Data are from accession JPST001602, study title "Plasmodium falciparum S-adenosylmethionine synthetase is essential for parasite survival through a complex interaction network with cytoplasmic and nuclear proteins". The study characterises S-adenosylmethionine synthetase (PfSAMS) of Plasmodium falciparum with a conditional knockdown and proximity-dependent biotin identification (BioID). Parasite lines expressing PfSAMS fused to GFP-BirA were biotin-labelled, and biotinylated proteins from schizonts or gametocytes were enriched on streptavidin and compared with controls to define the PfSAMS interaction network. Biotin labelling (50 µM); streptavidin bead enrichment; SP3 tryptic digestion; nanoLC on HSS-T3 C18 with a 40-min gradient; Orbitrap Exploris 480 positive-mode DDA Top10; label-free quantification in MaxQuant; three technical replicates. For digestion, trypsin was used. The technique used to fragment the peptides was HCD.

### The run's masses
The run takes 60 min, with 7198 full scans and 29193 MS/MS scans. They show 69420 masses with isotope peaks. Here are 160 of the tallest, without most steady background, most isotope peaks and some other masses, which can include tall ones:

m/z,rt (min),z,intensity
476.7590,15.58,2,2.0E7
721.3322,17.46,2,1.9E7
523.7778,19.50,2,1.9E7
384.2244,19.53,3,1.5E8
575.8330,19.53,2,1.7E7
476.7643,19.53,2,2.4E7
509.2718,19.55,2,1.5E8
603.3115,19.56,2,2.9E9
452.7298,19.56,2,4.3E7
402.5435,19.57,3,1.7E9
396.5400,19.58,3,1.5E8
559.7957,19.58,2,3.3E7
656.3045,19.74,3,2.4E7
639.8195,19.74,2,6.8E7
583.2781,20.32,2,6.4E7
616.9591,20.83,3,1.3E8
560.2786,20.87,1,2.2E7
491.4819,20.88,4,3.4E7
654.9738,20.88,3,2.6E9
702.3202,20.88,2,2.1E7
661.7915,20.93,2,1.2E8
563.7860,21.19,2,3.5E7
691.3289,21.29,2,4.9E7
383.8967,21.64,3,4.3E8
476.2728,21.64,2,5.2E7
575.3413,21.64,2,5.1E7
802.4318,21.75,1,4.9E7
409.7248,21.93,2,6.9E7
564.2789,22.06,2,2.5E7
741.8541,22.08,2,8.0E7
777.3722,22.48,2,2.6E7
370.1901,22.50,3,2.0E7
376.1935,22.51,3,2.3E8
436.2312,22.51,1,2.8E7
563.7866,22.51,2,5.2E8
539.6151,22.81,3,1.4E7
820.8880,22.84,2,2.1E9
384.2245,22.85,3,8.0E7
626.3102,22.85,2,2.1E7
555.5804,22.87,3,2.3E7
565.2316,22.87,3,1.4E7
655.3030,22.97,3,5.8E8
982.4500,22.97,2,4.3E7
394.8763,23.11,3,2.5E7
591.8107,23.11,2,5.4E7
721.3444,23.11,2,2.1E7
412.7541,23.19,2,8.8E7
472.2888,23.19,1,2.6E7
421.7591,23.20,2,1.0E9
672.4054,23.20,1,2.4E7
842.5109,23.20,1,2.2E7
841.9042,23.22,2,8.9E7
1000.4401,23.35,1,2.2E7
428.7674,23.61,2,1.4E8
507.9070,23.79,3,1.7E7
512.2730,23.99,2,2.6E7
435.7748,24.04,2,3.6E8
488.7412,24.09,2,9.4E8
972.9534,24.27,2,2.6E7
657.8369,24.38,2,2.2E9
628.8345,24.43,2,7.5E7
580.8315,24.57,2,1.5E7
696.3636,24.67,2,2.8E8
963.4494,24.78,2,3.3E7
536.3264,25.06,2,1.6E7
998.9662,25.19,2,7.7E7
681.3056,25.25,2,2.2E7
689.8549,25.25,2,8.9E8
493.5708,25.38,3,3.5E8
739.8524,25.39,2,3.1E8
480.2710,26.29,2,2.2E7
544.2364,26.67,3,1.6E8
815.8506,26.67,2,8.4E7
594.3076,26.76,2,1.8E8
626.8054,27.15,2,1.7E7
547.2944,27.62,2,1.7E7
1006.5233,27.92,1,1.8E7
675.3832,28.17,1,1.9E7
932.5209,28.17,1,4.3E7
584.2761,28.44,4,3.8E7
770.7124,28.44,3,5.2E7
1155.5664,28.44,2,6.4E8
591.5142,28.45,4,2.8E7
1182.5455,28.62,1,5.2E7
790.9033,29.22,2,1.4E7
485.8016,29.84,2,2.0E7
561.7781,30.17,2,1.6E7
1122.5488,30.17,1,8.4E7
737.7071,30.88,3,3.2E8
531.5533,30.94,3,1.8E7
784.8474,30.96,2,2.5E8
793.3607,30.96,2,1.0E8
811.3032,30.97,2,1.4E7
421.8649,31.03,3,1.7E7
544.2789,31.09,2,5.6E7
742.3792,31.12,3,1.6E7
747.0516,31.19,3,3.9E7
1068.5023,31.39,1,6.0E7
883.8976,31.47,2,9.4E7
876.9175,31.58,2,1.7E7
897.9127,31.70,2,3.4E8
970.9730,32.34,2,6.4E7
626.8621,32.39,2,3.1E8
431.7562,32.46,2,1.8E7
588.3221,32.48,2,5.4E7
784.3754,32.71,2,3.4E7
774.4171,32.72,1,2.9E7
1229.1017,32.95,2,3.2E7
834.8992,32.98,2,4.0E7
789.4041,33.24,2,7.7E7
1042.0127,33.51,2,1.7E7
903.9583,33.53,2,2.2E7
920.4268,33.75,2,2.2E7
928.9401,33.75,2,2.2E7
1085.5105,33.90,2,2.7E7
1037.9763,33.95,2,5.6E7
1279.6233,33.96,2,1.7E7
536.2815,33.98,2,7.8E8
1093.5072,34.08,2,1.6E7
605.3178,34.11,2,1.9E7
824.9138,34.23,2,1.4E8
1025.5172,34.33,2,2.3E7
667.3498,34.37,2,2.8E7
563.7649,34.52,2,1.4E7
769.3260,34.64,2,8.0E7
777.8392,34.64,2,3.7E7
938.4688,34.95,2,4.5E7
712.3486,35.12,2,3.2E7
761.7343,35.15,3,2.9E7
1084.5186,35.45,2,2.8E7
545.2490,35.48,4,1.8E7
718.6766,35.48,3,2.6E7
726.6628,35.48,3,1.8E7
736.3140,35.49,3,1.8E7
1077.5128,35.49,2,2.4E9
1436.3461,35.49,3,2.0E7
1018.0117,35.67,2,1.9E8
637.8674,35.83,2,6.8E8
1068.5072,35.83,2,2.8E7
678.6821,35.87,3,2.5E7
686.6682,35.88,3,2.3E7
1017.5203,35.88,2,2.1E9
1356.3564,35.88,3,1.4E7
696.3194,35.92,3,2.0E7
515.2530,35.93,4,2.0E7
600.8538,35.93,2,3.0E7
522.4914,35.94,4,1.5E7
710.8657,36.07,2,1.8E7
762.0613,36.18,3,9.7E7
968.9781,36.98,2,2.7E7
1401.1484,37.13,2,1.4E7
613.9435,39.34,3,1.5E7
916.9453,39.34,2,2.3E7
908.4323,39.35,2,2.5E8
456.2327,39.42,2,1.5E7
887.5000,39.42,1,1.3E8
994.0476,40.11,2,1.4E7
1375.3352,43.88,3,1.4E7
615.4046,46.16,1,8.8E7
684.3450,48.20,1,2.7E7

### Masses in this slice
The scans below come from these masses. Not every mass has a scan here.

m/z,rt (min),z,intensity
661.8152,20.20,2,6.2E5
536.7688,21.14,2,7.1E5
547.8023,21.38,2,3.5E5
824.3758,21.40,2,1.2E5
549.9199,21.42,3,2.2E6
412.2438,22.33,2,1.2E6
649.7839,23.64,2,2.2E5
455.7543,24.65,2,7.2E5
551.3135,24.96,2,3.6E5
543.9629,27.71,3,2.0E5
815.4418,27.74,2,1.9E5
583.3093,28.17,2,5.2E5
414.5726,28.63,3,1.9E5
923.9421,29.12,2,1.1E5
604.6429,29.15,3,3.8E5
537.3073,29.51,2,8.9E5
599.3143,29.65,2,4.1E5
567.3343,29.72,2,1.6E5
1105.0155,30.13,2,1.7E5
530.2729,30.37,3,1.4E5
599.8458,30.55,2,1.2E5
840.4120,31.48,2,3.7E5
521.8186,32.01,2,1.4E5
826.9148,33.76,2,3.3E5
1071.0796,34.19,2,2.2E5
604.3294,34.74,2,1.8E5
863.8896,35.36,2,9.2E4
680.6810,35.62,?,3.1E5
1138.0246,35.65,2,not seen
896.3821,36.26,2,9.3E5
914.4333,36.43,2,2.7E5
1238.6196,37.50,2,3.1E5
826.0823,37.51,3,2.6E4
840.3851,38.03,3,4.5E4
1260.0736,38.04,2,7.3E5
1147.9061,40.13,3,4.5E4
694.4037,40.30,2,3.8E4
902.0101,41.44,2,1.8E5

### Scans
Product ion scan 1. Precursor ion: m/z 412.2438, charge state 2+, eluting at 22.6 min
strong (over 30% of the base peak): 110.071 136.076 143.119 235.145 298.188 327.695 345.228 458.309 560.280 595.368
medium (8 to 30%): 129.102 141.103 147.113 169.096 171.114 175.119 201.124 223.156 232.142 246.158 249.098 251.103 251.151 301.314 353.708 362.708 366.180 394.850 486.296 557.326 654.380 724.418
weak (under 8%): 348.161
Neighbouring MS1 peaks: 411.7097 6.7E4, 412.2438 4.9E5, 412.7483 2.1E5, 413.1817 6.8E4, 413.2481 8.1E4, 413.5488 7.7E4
Ion assignments: y5(2+) 298.188 | y4 458.309 | y5 595.368 | imm H 110.071 | y3 345.228 | AV-CO internal 143.119 | a2 201.124 | HL internal 251.151 | y6(2+) 362.708 | b3 366.180 | HL-CO internal 223.156 | y1 175.119 | y6-H2O(2+) 353.708 | y6 724.418 | AV internal 171.114 | b3-H2O 348.161
Rank 1: VEHLAVR
Posterior probability: 80%

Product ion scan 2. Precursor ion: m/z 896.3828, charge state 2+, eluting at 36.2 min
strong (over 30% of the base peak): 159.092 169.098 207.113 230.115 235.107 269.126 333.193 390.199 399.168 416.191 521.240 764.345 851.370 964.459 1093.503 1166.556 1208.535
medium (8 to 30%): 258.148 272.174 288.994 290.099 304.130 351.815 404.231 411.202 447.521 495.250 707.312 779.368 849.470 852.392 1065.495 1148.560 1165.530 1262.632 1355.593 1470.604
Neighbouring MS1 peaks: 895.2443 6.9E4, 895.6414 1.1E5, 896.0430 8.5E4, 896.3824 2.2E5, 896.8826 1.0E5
Ion assignments: y7 851.370 | imm W 159.092 | a2 207.113 | y6 764.345 | y3 390.199 | y4 521.240 | b2 235.107 | y8 964.459 | y10 1208.535 | y9 1093.503 | y11 1355.593 | y12 1470.604 | y5 707.312 | b3-H2O 304.130 | SSD internal 290.099 | y2-H2O 258.148
Rank 1: FSSDFDELSGWMNEK
Posterior probability: 99%

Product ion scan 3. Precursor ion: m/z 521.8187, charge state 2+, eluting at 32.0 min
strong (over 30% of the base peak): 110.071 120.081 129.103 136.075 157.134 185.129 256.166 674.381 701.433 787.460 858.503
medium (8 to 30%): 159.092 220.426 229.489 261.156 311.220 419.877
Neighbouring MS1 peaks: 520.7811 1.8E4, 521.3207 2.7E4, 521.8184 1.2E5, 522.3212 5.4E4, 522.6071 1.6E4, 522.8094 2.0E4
Ion assignments: a2 157.134 | y6 674.381 | b2 185.129 | y8 858.503 | b3 256.166 | y7 787.460
Rank 1: ALALGIESIR
Posterior probability: 90%

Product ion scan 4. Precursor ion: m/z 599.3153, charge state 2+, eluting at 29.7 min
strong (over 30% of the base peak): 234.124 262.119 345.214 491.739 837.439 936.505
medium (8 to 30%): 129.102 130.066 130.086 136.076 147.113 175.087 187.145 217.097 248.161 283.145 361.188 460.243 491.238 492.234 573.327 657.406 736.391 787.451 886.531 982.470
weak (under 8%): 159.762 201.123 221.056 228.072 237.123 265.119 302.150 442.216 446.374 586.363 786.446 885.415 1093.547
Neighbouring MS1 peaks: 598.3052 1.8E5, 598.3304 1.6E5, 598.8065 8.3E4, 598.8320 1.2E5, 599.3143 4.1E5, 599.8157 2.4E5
Ion assignments: a2 234.124 | y3 345.214 | y7 837.439 | y8 936.505 | b2 262.119 | imm Y 136.076 | b3 361.188 | y6 736.391 | y4 460.243 | y1 147.113 | y1-H2O 129.102 | y5 573.327 | y2 248.161 | y1-NH3 130.086 | VT internal 201.123 | TY-CO internal 237.123 | TY internal 265.119
Rank 1: NFVTYIDPTK
Posterior probability: 99%

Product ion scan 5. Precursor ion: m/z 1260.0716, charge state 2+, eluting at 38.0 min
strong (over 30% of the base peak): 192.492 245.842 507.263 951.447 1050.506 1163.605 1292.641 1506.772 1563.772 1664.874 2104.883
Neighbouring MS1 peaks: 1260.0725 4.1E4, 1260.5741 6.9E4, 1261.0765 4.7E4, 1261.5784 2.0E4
Ion assignments: y8 951.447 | y9 1050.506 | y14 1563.772 | y4 507.263 | y13 1506.772 | y10 1163.605 | y15 1664.874 | y11 1292.641
Rank 1: SYC[Carbamidomethyl]NDQSTGTLEIVSEDLSC[Carbamidomethyl]LK
Posterior probability: 90%

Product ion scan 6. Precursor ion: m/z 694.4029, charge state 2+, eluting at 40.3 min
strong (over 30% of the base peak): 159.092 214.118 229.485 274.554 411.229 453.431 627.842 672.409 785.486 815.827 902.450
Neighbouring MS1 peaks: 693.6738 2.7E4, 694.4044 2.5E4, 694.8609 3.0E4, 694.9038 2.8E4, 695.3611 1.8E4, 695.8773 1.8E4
Ion assignments: y6 672.409 | y7 785.486 | b2 214.118
Rank 1: VNFEIILIPSSR
Posterior probability: 90%

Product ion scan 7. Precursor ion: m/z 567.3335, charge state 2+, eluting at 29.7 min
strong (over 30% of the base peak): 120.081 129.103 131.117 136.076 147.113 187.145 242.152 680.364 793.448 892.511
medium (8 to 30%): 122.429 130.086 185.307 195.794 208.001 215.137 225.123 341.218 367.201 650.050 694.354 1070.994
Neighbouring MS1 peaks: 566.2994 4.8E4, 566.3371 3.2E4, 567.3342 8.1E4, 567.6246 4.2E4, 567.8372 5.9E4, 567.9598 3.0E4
Ion assignments: b2 242.152 | y8 892.511 | y7 793.448 | y1-H2O 129.103 | y1 147.113 | imm Y 136.076 | y6 680.364 | b2-NH3 225.123 | y3 367.201 | y1-NH3 130.086 | b3 341.218
Rank 1: LQVLIAEGYK
Posterior probability: 99%

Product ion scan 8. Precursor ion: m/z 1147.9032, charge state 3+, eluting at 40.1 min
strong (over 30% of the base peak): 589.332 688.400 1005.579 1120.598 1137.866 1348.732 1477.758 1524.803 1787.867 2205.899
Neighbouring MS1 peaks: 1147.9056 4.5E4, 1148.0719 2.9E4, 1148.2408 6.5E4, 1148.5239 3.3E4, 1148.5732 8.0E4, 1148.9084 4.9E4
Ion assignments: y6 589.332 | y10 1005.579 | y14 1477.758 | y11 1120.598 | y7 688.400 | y13 1348.732
Rank 1: ILYGGSVNTENC[Carbamidomethyl]SSLIQQEDIDGFLVGNASLK
Posterior probability: 60%

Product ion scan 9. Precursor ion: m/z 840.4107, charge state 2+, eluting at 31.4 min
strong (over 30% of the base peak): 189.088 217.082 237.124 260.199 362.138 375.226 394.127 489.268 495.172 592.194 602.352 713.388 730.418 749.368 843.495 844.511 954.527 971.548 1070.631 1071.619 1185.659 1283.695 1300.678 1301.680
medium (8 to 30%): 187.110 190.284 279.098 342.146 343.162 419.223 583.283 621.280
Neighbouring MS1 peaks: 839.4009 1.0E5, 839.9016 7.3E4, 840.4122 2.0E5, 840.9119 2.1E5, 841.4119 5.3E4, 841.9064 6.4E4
Ion assignments: YDD internal 394.127 | y6 730.418 | y8 971.548 | y5 602.352 | y6-NH3 713.388 | y7 843.495 | y4 489.268 | b2 217.082 | y8-NH3 954.527 | a2 189.088 | b3-H2O 362.138 | y10 1185.659 | y9 1070.631 | y2 260.199 | y11 iso1 1301.680 | b4 495.172 | y11 1300.678 | y3 375.226 | b5-H2O 592.194 | DVQ internal 343.162 | YD internal 279.098
Rank 1: DTYDDVQIQINDLK
Posterior probability: 99%

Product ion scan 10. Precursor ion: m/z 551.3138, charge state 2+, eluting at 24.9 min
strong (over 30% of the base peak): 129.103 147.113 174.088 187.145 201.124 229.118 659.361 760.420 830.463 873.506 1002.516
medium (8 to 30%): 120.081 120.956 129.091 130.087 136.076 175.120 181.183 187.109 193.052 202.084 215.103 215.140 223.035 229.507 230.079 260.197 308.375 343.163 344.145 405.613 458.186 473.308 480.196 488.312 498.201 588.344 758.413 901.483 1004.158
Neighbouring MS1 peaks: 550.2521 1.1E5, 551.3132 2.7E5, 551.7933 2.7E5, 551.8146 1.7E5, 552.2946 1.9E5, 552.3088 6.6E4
Ion assignments: a2 201.124 | b2 229.118 | y1 147.113 | y8 760.420 | y9 873.506 | LT-CO internal 187.145 | y1-H2O 129.103 | y1-NH3 130.087 | LT internal 215.140 | y5 473.308 | y2 260.197 | DGG internal 230.079
Rank 1: VELTADGGVIK
Posterior probability: 99%

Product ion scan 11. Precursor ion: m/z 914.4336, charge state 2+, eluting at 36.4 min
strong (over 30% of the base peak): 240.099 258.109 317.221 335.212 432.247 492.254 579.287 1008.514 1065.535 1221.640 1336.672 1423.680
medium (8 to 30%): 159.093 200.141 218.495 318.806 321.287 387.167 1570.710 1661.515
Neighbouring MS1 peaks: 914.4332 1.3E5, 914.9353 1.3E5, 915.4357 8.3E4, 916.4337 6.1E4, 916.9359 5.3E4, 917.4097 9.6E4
Ion assignments: b2 258.109 | y9 1065.535 | b2-H2O 240.099 | y4 432.247 | y13 1423.680 | y11 1221.640 | y3 317.221 | y12 1336.672 | y8 1008.514 | b3-H2O 387.167 | imm W 159.093
Rank 1: EQFSDGVGYNWIDGLK
Posterior probability: 99%

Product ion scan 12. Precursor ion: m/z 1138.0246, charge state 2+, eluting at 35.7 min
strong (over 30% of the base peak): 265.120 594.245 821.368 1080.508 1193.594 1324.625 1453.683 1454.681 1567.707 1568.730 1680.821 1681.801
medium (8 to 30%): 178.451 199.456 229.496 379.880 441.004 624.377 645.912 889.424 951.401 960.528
Ion assignments: y9 1080.508 | y10 1193.594 | y13 1567.707 | y11 1324.625 | y12 iso1 1454.681 | y14 1680.821 | b5 594.245 | y12 1453.683 | b7 821.368 | b2 265.120
Rank 1: YTAEEINEMINSSNEFINR selected as M+1
Posterior probability: 90%

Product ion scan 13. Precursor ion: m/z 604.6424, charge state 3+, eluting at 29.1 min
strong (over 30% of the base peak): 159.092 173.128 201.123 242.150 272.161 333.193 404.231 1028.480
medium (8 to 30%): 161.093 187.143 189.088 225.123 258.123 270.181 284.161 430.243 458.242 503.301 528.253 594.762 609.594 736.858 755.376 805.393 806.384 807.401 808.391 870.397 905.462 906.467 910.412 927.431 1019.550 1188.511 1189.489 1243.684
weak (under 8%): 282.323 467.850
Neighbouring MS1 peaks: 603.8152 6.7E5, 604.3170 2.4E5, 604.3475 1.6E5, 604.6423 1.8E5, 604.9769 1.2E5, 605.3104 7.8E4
Ion assignments: b2 242.150 | y10 1028.480 | y9 927.431 | y11 1188.511 | y7 755.376 | y11(2+) 594.762 | y4 528.253 | VGL internal 270.181 | b2-NH3 225.123 | y9-NH3 910.412
Rank 1: IQVGLLC[Carbamidomethyl]TGDGGLSHER
Posterior probability: 90%

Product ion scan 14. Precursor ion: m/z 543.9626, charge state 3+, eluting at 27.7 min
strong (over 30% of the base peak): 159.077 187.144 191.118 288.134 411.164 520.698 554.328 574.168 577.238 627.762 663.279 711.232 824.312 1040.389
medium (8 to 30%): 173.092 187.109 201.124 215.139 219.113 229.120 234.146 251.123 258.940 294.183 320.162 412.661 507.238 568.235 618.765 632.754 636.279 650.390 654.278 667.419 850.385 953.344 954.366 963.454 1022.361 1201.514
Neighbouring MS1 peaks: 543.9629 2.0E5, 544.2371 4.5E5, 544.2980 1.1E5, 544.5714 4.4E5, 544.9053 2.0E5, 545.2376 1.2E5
Ion assignments: b5 554.328 | b6 667.419 | y6 636.279 | y5 507.238 | y2 234.146 | y8 850.385 | y9 963.454 | b6-NH3 650.390
Rank 1: NKPTLILDVEGTDSK
Posterior probability: 90%

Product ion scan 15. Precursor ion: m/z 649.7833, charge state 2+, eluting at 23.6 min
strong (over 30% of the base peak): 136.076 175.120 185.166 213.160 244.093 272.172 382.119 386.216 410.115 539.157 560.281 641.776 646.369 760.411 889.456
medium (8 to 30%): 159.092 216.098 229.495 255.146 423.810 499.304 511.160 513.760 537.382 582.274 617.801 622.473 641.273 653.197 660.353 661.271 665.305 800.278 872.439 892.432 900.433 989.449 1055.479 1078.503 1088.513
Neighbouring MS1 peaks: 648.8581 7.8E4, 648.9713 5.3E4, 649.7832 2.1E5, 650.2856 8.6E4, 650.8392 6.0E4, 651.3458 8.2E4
Ion assignments: y6 760.411 | y7 889.456 | b3 410.115 | b4 539.157 | a3 382.119 | y1 175.120 | y2 272.172 | y3 386.216 | y5 646.369 | EN internal 244.093 | precursor-NH3(2+) iso1 641.776 | EN-CO internal 216.098 | y2-NH3 255.146 | y4 499.304 | b5 653.197 | precursor-NH3(2+) 641.273 | y8(2+) 513.760 | a4 511.160
Rank 1: C[Pyro-carbamidomethyl]EHENFINPR
Posterior probability: 75%

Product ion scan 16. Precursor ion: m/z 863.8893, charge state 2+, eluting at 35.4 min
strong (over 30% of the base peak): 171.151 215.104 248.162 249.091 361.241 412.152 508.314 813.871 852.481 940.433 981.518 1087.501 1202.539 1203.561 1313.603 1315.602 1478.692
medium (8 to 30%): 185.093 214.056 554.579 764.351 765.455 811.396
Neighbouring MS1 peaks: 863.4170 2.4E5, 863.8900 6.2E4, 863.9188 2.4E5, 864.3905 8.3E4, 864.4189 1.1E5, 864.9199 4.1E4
Ion assignments: b2 249.091 | y10 1202.539 | y9 1087.501 | y12 1478.692 | y11 1315.602 | b3 412.152 | y8 940.433 | b2-CH4SO 185.093 | y7 811.396
Rank 1: TM[Oxidation]YLDFESSDIFSR
Posterior probability: 90%

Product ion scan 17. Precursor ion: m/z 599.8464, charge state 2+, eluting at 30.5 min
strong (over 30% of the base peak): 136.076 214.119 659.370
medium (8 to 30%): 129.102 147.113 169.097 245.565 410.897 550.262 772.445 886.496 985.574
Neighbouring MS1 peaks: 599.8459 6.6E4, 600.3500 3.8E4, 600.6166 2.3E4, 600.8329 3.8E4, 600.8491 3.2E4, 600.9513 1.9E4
Ion assignments: b2 214.119 | y6 659.370 | y1-H2O 129.102 | y8 886.496 | y1 147.113 | y9 985.574 | y7 772.445
Rank 1: VNVNIGNIDLK
Posterior probability: 99%

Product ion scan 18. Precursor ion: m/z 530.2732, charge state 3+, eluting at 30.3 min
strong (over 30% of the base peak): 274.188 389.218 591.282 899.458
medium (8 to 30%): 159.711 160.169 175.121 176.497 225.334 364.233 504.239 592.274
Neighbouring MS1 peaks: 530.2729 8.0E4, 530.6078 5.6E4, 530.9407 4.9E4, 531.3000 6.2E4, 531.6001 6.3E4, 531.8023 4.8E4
Ion assignments: y5 591.282 | y2 274.188 | b8 899.458 | y3 389.218 | y4 504.239 | b3 364.233 | y1 175.121
Rank 1: LLHFSVSDVSDDVR
Posterior probability: 99%

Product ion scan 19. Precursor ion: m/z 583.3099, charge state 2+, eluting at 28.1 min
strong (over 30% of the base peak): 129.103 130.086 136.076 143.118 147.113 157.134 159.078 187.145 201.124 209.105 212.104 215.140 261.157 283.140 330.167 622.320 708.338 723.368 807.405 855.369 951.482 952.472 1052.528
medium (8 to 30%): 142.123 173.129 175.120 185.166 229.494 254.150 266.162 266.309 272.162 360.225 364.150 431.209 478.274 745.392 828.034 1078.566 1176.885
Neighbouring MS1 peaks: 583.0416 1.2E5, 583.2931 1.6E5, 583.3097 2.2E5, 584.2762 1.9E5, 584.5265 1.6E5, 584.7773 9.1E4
Ion assignments: a2 187.145 | y1-H2O 129.103 | y9 1052.528 | b3 330.167 | y8 951.482 | y6 723.368 | b2 215.140 | y1-NH3 130.086 | y5 622.320 | y1 147.113 | y2 261.157 | y3 360.225 | TFD internal 364.150
Rank 1: ITDLTFDVNK
Posterior probability: 99%

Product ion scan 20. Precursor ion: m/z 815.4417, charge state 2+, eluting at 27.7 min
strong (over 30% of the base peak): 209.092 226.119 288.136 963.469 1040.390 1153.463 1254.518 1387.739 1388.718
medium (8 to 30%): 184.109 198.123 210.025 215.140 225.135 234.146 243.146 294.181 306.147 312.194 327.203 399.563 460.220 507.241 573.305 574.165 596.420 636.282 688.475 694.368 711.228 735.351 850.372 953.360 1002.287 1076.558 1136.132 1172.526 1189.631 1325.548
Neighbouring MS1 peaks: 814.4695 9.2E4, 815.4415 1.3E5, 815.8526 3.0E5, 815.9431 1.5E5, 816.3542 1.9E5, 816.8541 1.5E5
The same neutral mass as scan 14, at another charge and at about the same time. Shared peaks include scan 14's y2, y5, y6, y8 and y9.
Ion assignments: y13 1387.739 | b2-NH3 226.119 | y9 963.469 | b2 243.146 | y10 1076.558 | y13(2+) 694.368 | y8 850.372 | y7 735.351 | y11 1189.631 | b2-H2O 225.135 | KPT internal 327.203 | y2 234.146 | PTL internal 312.194 | PTL-H2O internal 294.181 | y5 507.241 | y6 636.282
Rank 1: NKPTLILDVEGTDSK
Posterior probability: 99%

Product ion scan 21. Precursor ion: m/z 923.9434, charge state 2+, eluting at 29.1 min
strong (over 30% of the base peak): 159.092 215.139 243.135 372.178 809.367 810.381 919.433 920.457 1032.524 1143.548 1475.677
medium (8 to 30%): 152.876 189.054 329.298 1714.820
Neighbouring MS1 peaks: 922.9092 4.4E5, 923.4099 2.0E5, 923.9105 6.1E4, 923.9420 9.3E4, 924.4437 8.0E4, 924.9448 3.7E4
Ion assignments: y8 919.433 | b2 243.135 | y9 1032.524 | b3 372.178 | a2 215.139 | y10-NH3 1143.548 | imm W 159.092
Rank 1: IEEWEQIGNTEELEK
Posterior probability: 90%

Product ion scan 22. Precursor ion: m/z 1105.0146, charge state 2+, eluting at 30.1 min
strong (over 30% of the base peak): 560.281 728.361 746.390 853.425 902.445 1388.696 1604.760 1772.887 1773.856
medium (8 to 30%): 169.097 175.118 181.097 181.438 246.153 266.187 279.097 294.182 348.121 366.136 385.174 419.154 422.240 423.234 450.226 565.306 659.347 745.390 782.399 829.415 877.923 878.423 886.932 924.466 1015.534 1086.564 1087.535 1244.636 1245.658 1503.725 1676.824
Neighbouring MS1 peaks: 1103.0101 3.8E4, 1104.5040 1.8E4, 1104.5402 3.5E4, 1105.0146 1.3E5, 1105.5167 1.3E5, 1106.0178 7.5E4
Ion assignments: -
Rank 1: no confident match

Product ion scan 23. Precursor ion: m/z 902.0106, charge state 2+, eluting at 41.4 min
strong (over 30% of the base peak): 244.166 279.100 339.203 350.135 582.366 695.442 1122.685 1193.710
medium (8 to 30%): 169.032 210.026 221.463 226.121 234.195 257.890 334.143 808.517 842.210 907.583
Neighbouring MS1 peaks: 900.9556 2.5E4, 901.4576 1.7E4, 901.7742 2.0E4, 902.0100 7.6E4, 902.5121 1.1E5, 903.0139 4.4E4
Ion assignments: y5 582.366 | y2 244.166 | LPQ internal 339.203 | y11 1193.710 | b2 279.100 | b3 350.135 | y6 695.442 | y10 1122.685 | y8 907.583 | y7 808.517
Rank 1: YDAFLASQVILPQIPK
Posterior probability: 99%

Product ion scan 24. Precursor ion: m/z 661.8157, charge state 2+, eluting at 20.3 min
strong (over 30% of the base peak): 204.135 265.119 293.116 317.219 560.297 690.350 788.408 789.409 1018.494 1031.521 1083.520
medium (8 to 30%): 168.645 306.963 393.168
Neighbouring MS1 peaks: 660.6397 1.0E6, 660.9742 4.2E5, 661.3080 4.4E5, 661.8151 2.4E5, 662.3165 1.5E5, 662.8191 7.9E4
Ion assignments: a2 265.119 | y2 204.135 | b2 293.116 | y3 317.219 | y5 560.297 | y7 788.408
Rank 1: YENQVENELGK
Posterior probability: 99%

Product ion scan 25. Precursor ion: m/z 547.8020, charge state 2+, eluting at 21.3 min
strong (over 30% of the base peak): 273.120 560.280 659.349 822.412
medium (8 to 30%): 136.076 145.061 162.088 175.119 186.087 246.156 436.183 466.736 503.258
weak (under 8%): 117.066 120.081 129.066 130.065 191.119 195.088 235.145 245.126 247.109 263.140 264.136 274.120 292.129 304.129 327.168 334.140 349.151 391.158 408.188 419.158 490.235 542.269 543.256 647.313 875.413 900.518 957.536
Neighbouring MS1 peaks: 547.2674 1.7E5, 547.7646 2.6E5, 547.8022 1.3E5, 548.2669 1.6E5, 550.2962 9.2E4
Ion assignments: y2-NH3 273.120 | y1 175.119 | b2 195.088 | y9 957.536 | y8 900.518
Rank 1: HGTLVLPSDR
Posterior probability: 90%

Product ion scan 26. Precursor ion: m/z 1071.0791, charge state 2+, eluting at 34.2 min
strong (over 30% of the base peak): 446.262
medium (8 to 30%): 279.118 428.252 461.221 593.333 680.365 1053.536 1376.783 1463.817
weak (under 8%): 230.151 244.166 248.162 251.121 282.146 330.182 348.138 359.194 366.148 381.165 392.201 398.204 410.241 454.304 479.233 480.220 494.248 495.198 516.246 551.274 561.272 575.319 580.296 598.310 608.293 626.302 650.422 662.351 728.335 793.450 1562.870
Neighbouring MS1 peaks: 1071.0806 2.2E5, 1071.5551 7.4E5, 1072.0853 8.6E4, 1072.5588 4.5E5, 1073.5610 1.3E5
Ion assignments: y14 1463.817 | y13 1376.783 | y15 1562.870 | y6 650.422 | y2 244.166 | y4 454.304 | b4-H2O 398.204 | b5-H2O 561.272
Rank 1: VTQSYVSPDISVTNPVPIPK
Posterior probability: 90%

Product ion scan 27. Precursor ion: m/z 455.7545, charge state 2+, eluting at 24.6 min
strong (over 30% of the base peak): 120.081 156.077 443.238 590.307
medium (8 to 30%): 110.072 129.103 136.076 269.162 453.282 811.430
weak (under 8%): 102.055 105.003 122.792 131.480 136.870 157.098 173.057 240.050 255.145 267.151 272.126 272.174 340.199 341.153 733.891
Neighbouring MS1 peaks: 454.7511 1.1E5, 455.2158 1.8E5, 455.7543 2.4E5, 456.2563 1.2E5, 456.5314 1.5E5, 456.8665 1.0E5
Ion assignments: y1 156.077 | imm H 110.072 | y8 811.430 | a2 129.103 | y2 269.162 | y4 453.282 | b2 157.098 | b3 272.126 | y3 340.199
Rank 1: VGDSVIAIH
Posterior probability: 99%

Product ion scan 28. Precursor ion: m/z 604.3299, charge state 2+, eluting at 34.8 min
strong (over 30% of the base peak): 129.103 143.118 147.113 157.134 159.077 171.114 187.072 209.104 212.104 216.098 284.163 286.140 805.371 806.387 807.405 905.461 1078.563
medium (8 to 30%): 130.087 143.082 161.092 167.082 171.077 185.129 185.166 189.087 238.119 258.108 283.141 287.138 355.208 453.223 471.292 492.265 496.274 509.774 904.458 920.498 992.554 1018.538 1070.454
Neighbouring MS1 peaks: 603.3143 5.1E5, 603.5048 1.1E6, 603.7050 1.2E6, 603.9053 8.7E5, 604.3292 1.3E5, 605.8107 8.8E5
Ion assignments: y1 147.113 | y1-H2O 129.103 | b2 216.098 | y1-NH3 130.087 | y4 471.292 | y8 992.554
Rank 1: NTFFLNPLNK
Posterior probability: 90%
Apparently also in the isolation window: VADALTNAVAHVDDM[Oxidation]PNALSALSDLHAHK [z=5] - b2 171.114 | b3 286.140 | y3 355.208 | y4 492.265 | y8 920.498 | y10 1078.563

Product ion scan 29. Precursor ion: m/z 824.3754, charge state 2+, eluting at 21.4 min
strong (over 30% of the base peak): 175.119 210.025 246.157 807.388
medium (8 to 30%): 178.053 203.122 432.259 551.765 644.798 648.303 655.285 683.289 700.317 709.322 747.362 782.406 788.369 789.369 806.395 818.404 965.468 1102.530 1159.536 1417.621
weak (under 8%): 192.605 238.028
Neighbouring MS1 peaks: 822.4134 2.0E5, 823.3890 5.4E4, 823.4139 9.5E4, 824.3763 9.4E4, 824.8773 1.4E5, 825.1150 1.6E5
Ion assignments: y1 175.119 | y9 965.468 | y8 818.404 | a2 203.122 | y13(2+) 709.322 | y11 1159.536 | y12(2+) 644.798 | y13 1417.621 | y4 432.259 | y13-H2O(2+) 700.317 | y7 747.362 | y10(2+) 551.765 | y10 1102.530 | a6 655.285 | b6 683.289
Rank 1: MVEEGHFAAEDVASR
Posterior probability: 99%

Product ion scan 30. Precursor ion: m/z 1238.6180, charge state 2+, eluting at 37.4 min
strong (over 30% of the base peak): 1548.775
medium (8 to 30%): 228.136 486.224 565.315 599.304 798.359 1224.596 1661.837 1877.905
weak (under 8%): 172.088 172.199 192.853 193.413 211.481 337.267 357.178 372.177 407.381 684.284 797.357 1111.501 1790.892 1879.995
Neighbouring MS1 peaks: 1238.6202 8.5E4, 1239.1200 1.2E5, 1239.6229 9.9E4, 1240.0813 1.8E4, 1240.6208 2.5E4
Ion assignments: y14 1548.775 | b4 486.224 | y5 565.315 | b5 599.304 | y17 1877.905 | b7-NH3 798.359 | y11 1224.596 | b2 228.136 | y15 1661.837 | LEE internal 372.177 | b3 357.178 | y10 1111.501 | b7-H2O 797.357 | y16 1790.892
Rank 1: NLEEISEIPVQLETSNDGIGYR
Posterior probability: 90%

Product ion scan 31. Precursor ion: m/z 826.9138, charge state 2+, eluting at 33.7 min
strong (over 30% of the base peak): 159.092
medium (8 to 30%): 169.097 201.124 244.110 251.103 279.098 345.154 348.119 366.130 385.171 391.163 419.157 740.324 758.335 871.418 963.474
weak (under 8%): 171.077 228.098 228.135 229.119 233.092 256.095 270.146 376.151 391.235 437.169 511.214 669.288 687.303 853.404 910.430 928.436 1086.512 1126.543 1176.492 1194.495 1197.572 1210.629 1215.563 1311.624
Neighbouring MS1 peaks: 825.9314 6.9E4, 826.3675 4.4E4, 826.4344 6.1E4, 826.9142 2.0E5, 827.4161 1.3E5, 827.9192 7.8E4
Ion assignments: a2 201.124 | y8 963.474 | y10 1197.572 | y3 391.235 | b2 229.119 | y9 1126.543 | y11 1311.624
Rank 1: EVLNAYTELNDPFK
Posterior probability: 90%

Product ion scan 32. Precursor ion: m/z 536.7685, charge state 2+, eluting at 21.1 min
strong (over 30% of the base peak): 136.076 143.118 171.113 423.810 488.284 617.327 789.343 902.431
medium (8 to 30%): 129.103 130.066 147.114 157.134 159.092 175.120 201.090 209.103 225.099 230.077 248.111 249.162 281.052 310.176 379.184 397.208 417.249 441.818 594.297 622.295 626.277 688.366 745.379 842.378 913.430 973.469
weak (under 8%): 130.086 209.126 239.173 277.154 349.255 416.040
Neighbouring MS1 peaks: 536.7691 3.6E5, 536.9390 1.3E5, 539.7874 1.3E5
Ion assignments: imm Y 136.076 | a2 143.118 | y6 789.343 | b2 171.113 | y7 902.431 | y1-H2O 129.103 | y5 626.277 | y8 973.469 | y2 310.176 | y3 397.208 | y4-NH3(2+) 248.111 | y1 147.114 | y1-NH3 130.086
Rank 1: VALYNDSYK
Posterior probability: 99%

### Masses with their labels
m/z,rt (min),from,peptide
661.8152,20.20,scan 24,YENQVENELGK
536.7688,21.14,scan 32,VALYNDSYK
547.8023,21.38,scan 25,HGTLVLPSDR
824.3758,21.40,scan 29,MVEEGHFAAEDVASR
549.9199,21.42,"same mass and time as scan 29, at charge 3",MVEEGHFAAEDVASR
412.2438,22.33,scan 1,VEHLAVR (uncertain)
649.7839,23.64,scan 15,C[Pyro-carbamidomethyl]EHENFINPR (uncertain)
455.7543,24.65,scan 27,VGDSVIAIH
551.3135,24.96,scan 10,VELTADGGVIK
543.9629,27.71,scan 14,NKPTLILDVEGTDSK
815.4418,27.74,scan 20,NKPTLILDVEGTDSK
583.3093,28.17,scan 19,ITDLTFDVNK
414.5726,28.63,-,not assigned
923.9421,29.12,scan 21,IEEWEQIGNTEELEK
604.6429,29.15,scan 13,IQVGLLC[Carbamidomethyl]TGDGGLSHER
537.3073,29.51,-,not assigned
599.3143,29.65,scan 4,NFVTYIDPTK
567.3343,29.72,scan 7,LQVLIAEGYK
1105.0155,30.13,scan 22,not assigned
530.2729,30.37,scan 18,LLHFSVSDVSDDVR
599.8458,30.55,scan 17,VNVNIGNIDLK
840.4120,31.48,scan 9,DTYDDVQIQINDLK
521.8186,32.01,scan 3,ALALGIESIR
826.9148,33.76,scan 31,EVLNAYTELNDPFK
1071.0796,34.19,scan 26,VTQSYVSPDISVTNPVPIPK
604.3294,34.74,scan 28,NTFFLNPLNK
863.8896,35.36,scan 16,TM[Oxidation]YLDFESSDIFSR
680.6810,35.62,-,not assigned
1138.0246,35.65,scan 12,YTAEEINEMINSSNEFINR selected as M+1
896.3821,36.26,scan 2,FSSDFDELSGWMNEK
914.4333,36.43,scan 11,EQFSDGVGYNWIDGLK
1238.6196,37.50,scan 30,NLEEISEIPVQLETSNDGIGYR
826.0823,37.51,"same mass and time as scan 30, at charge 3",NLEEISEIPVQLETSNDGIGYR
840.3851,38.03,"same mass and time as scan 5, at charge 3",SYC[Carbamidomethyl]NDQSTGTLEIVSEDLSC[Carbamidomethyl]LK
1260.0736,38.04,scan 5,SYC[Carbamidomethyl]NDQSTGTLEIVSEDLSC[Carbamidomethyl]LK
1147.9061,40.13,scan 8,ILYGGSVNTENC[Carbamidomethyl]SSLIQQEDIDGFLVGNASLK (uncertain)
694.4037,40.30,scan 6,VNFEIILIPSSR
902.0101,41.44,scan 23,YDAFLASQVILPQIPK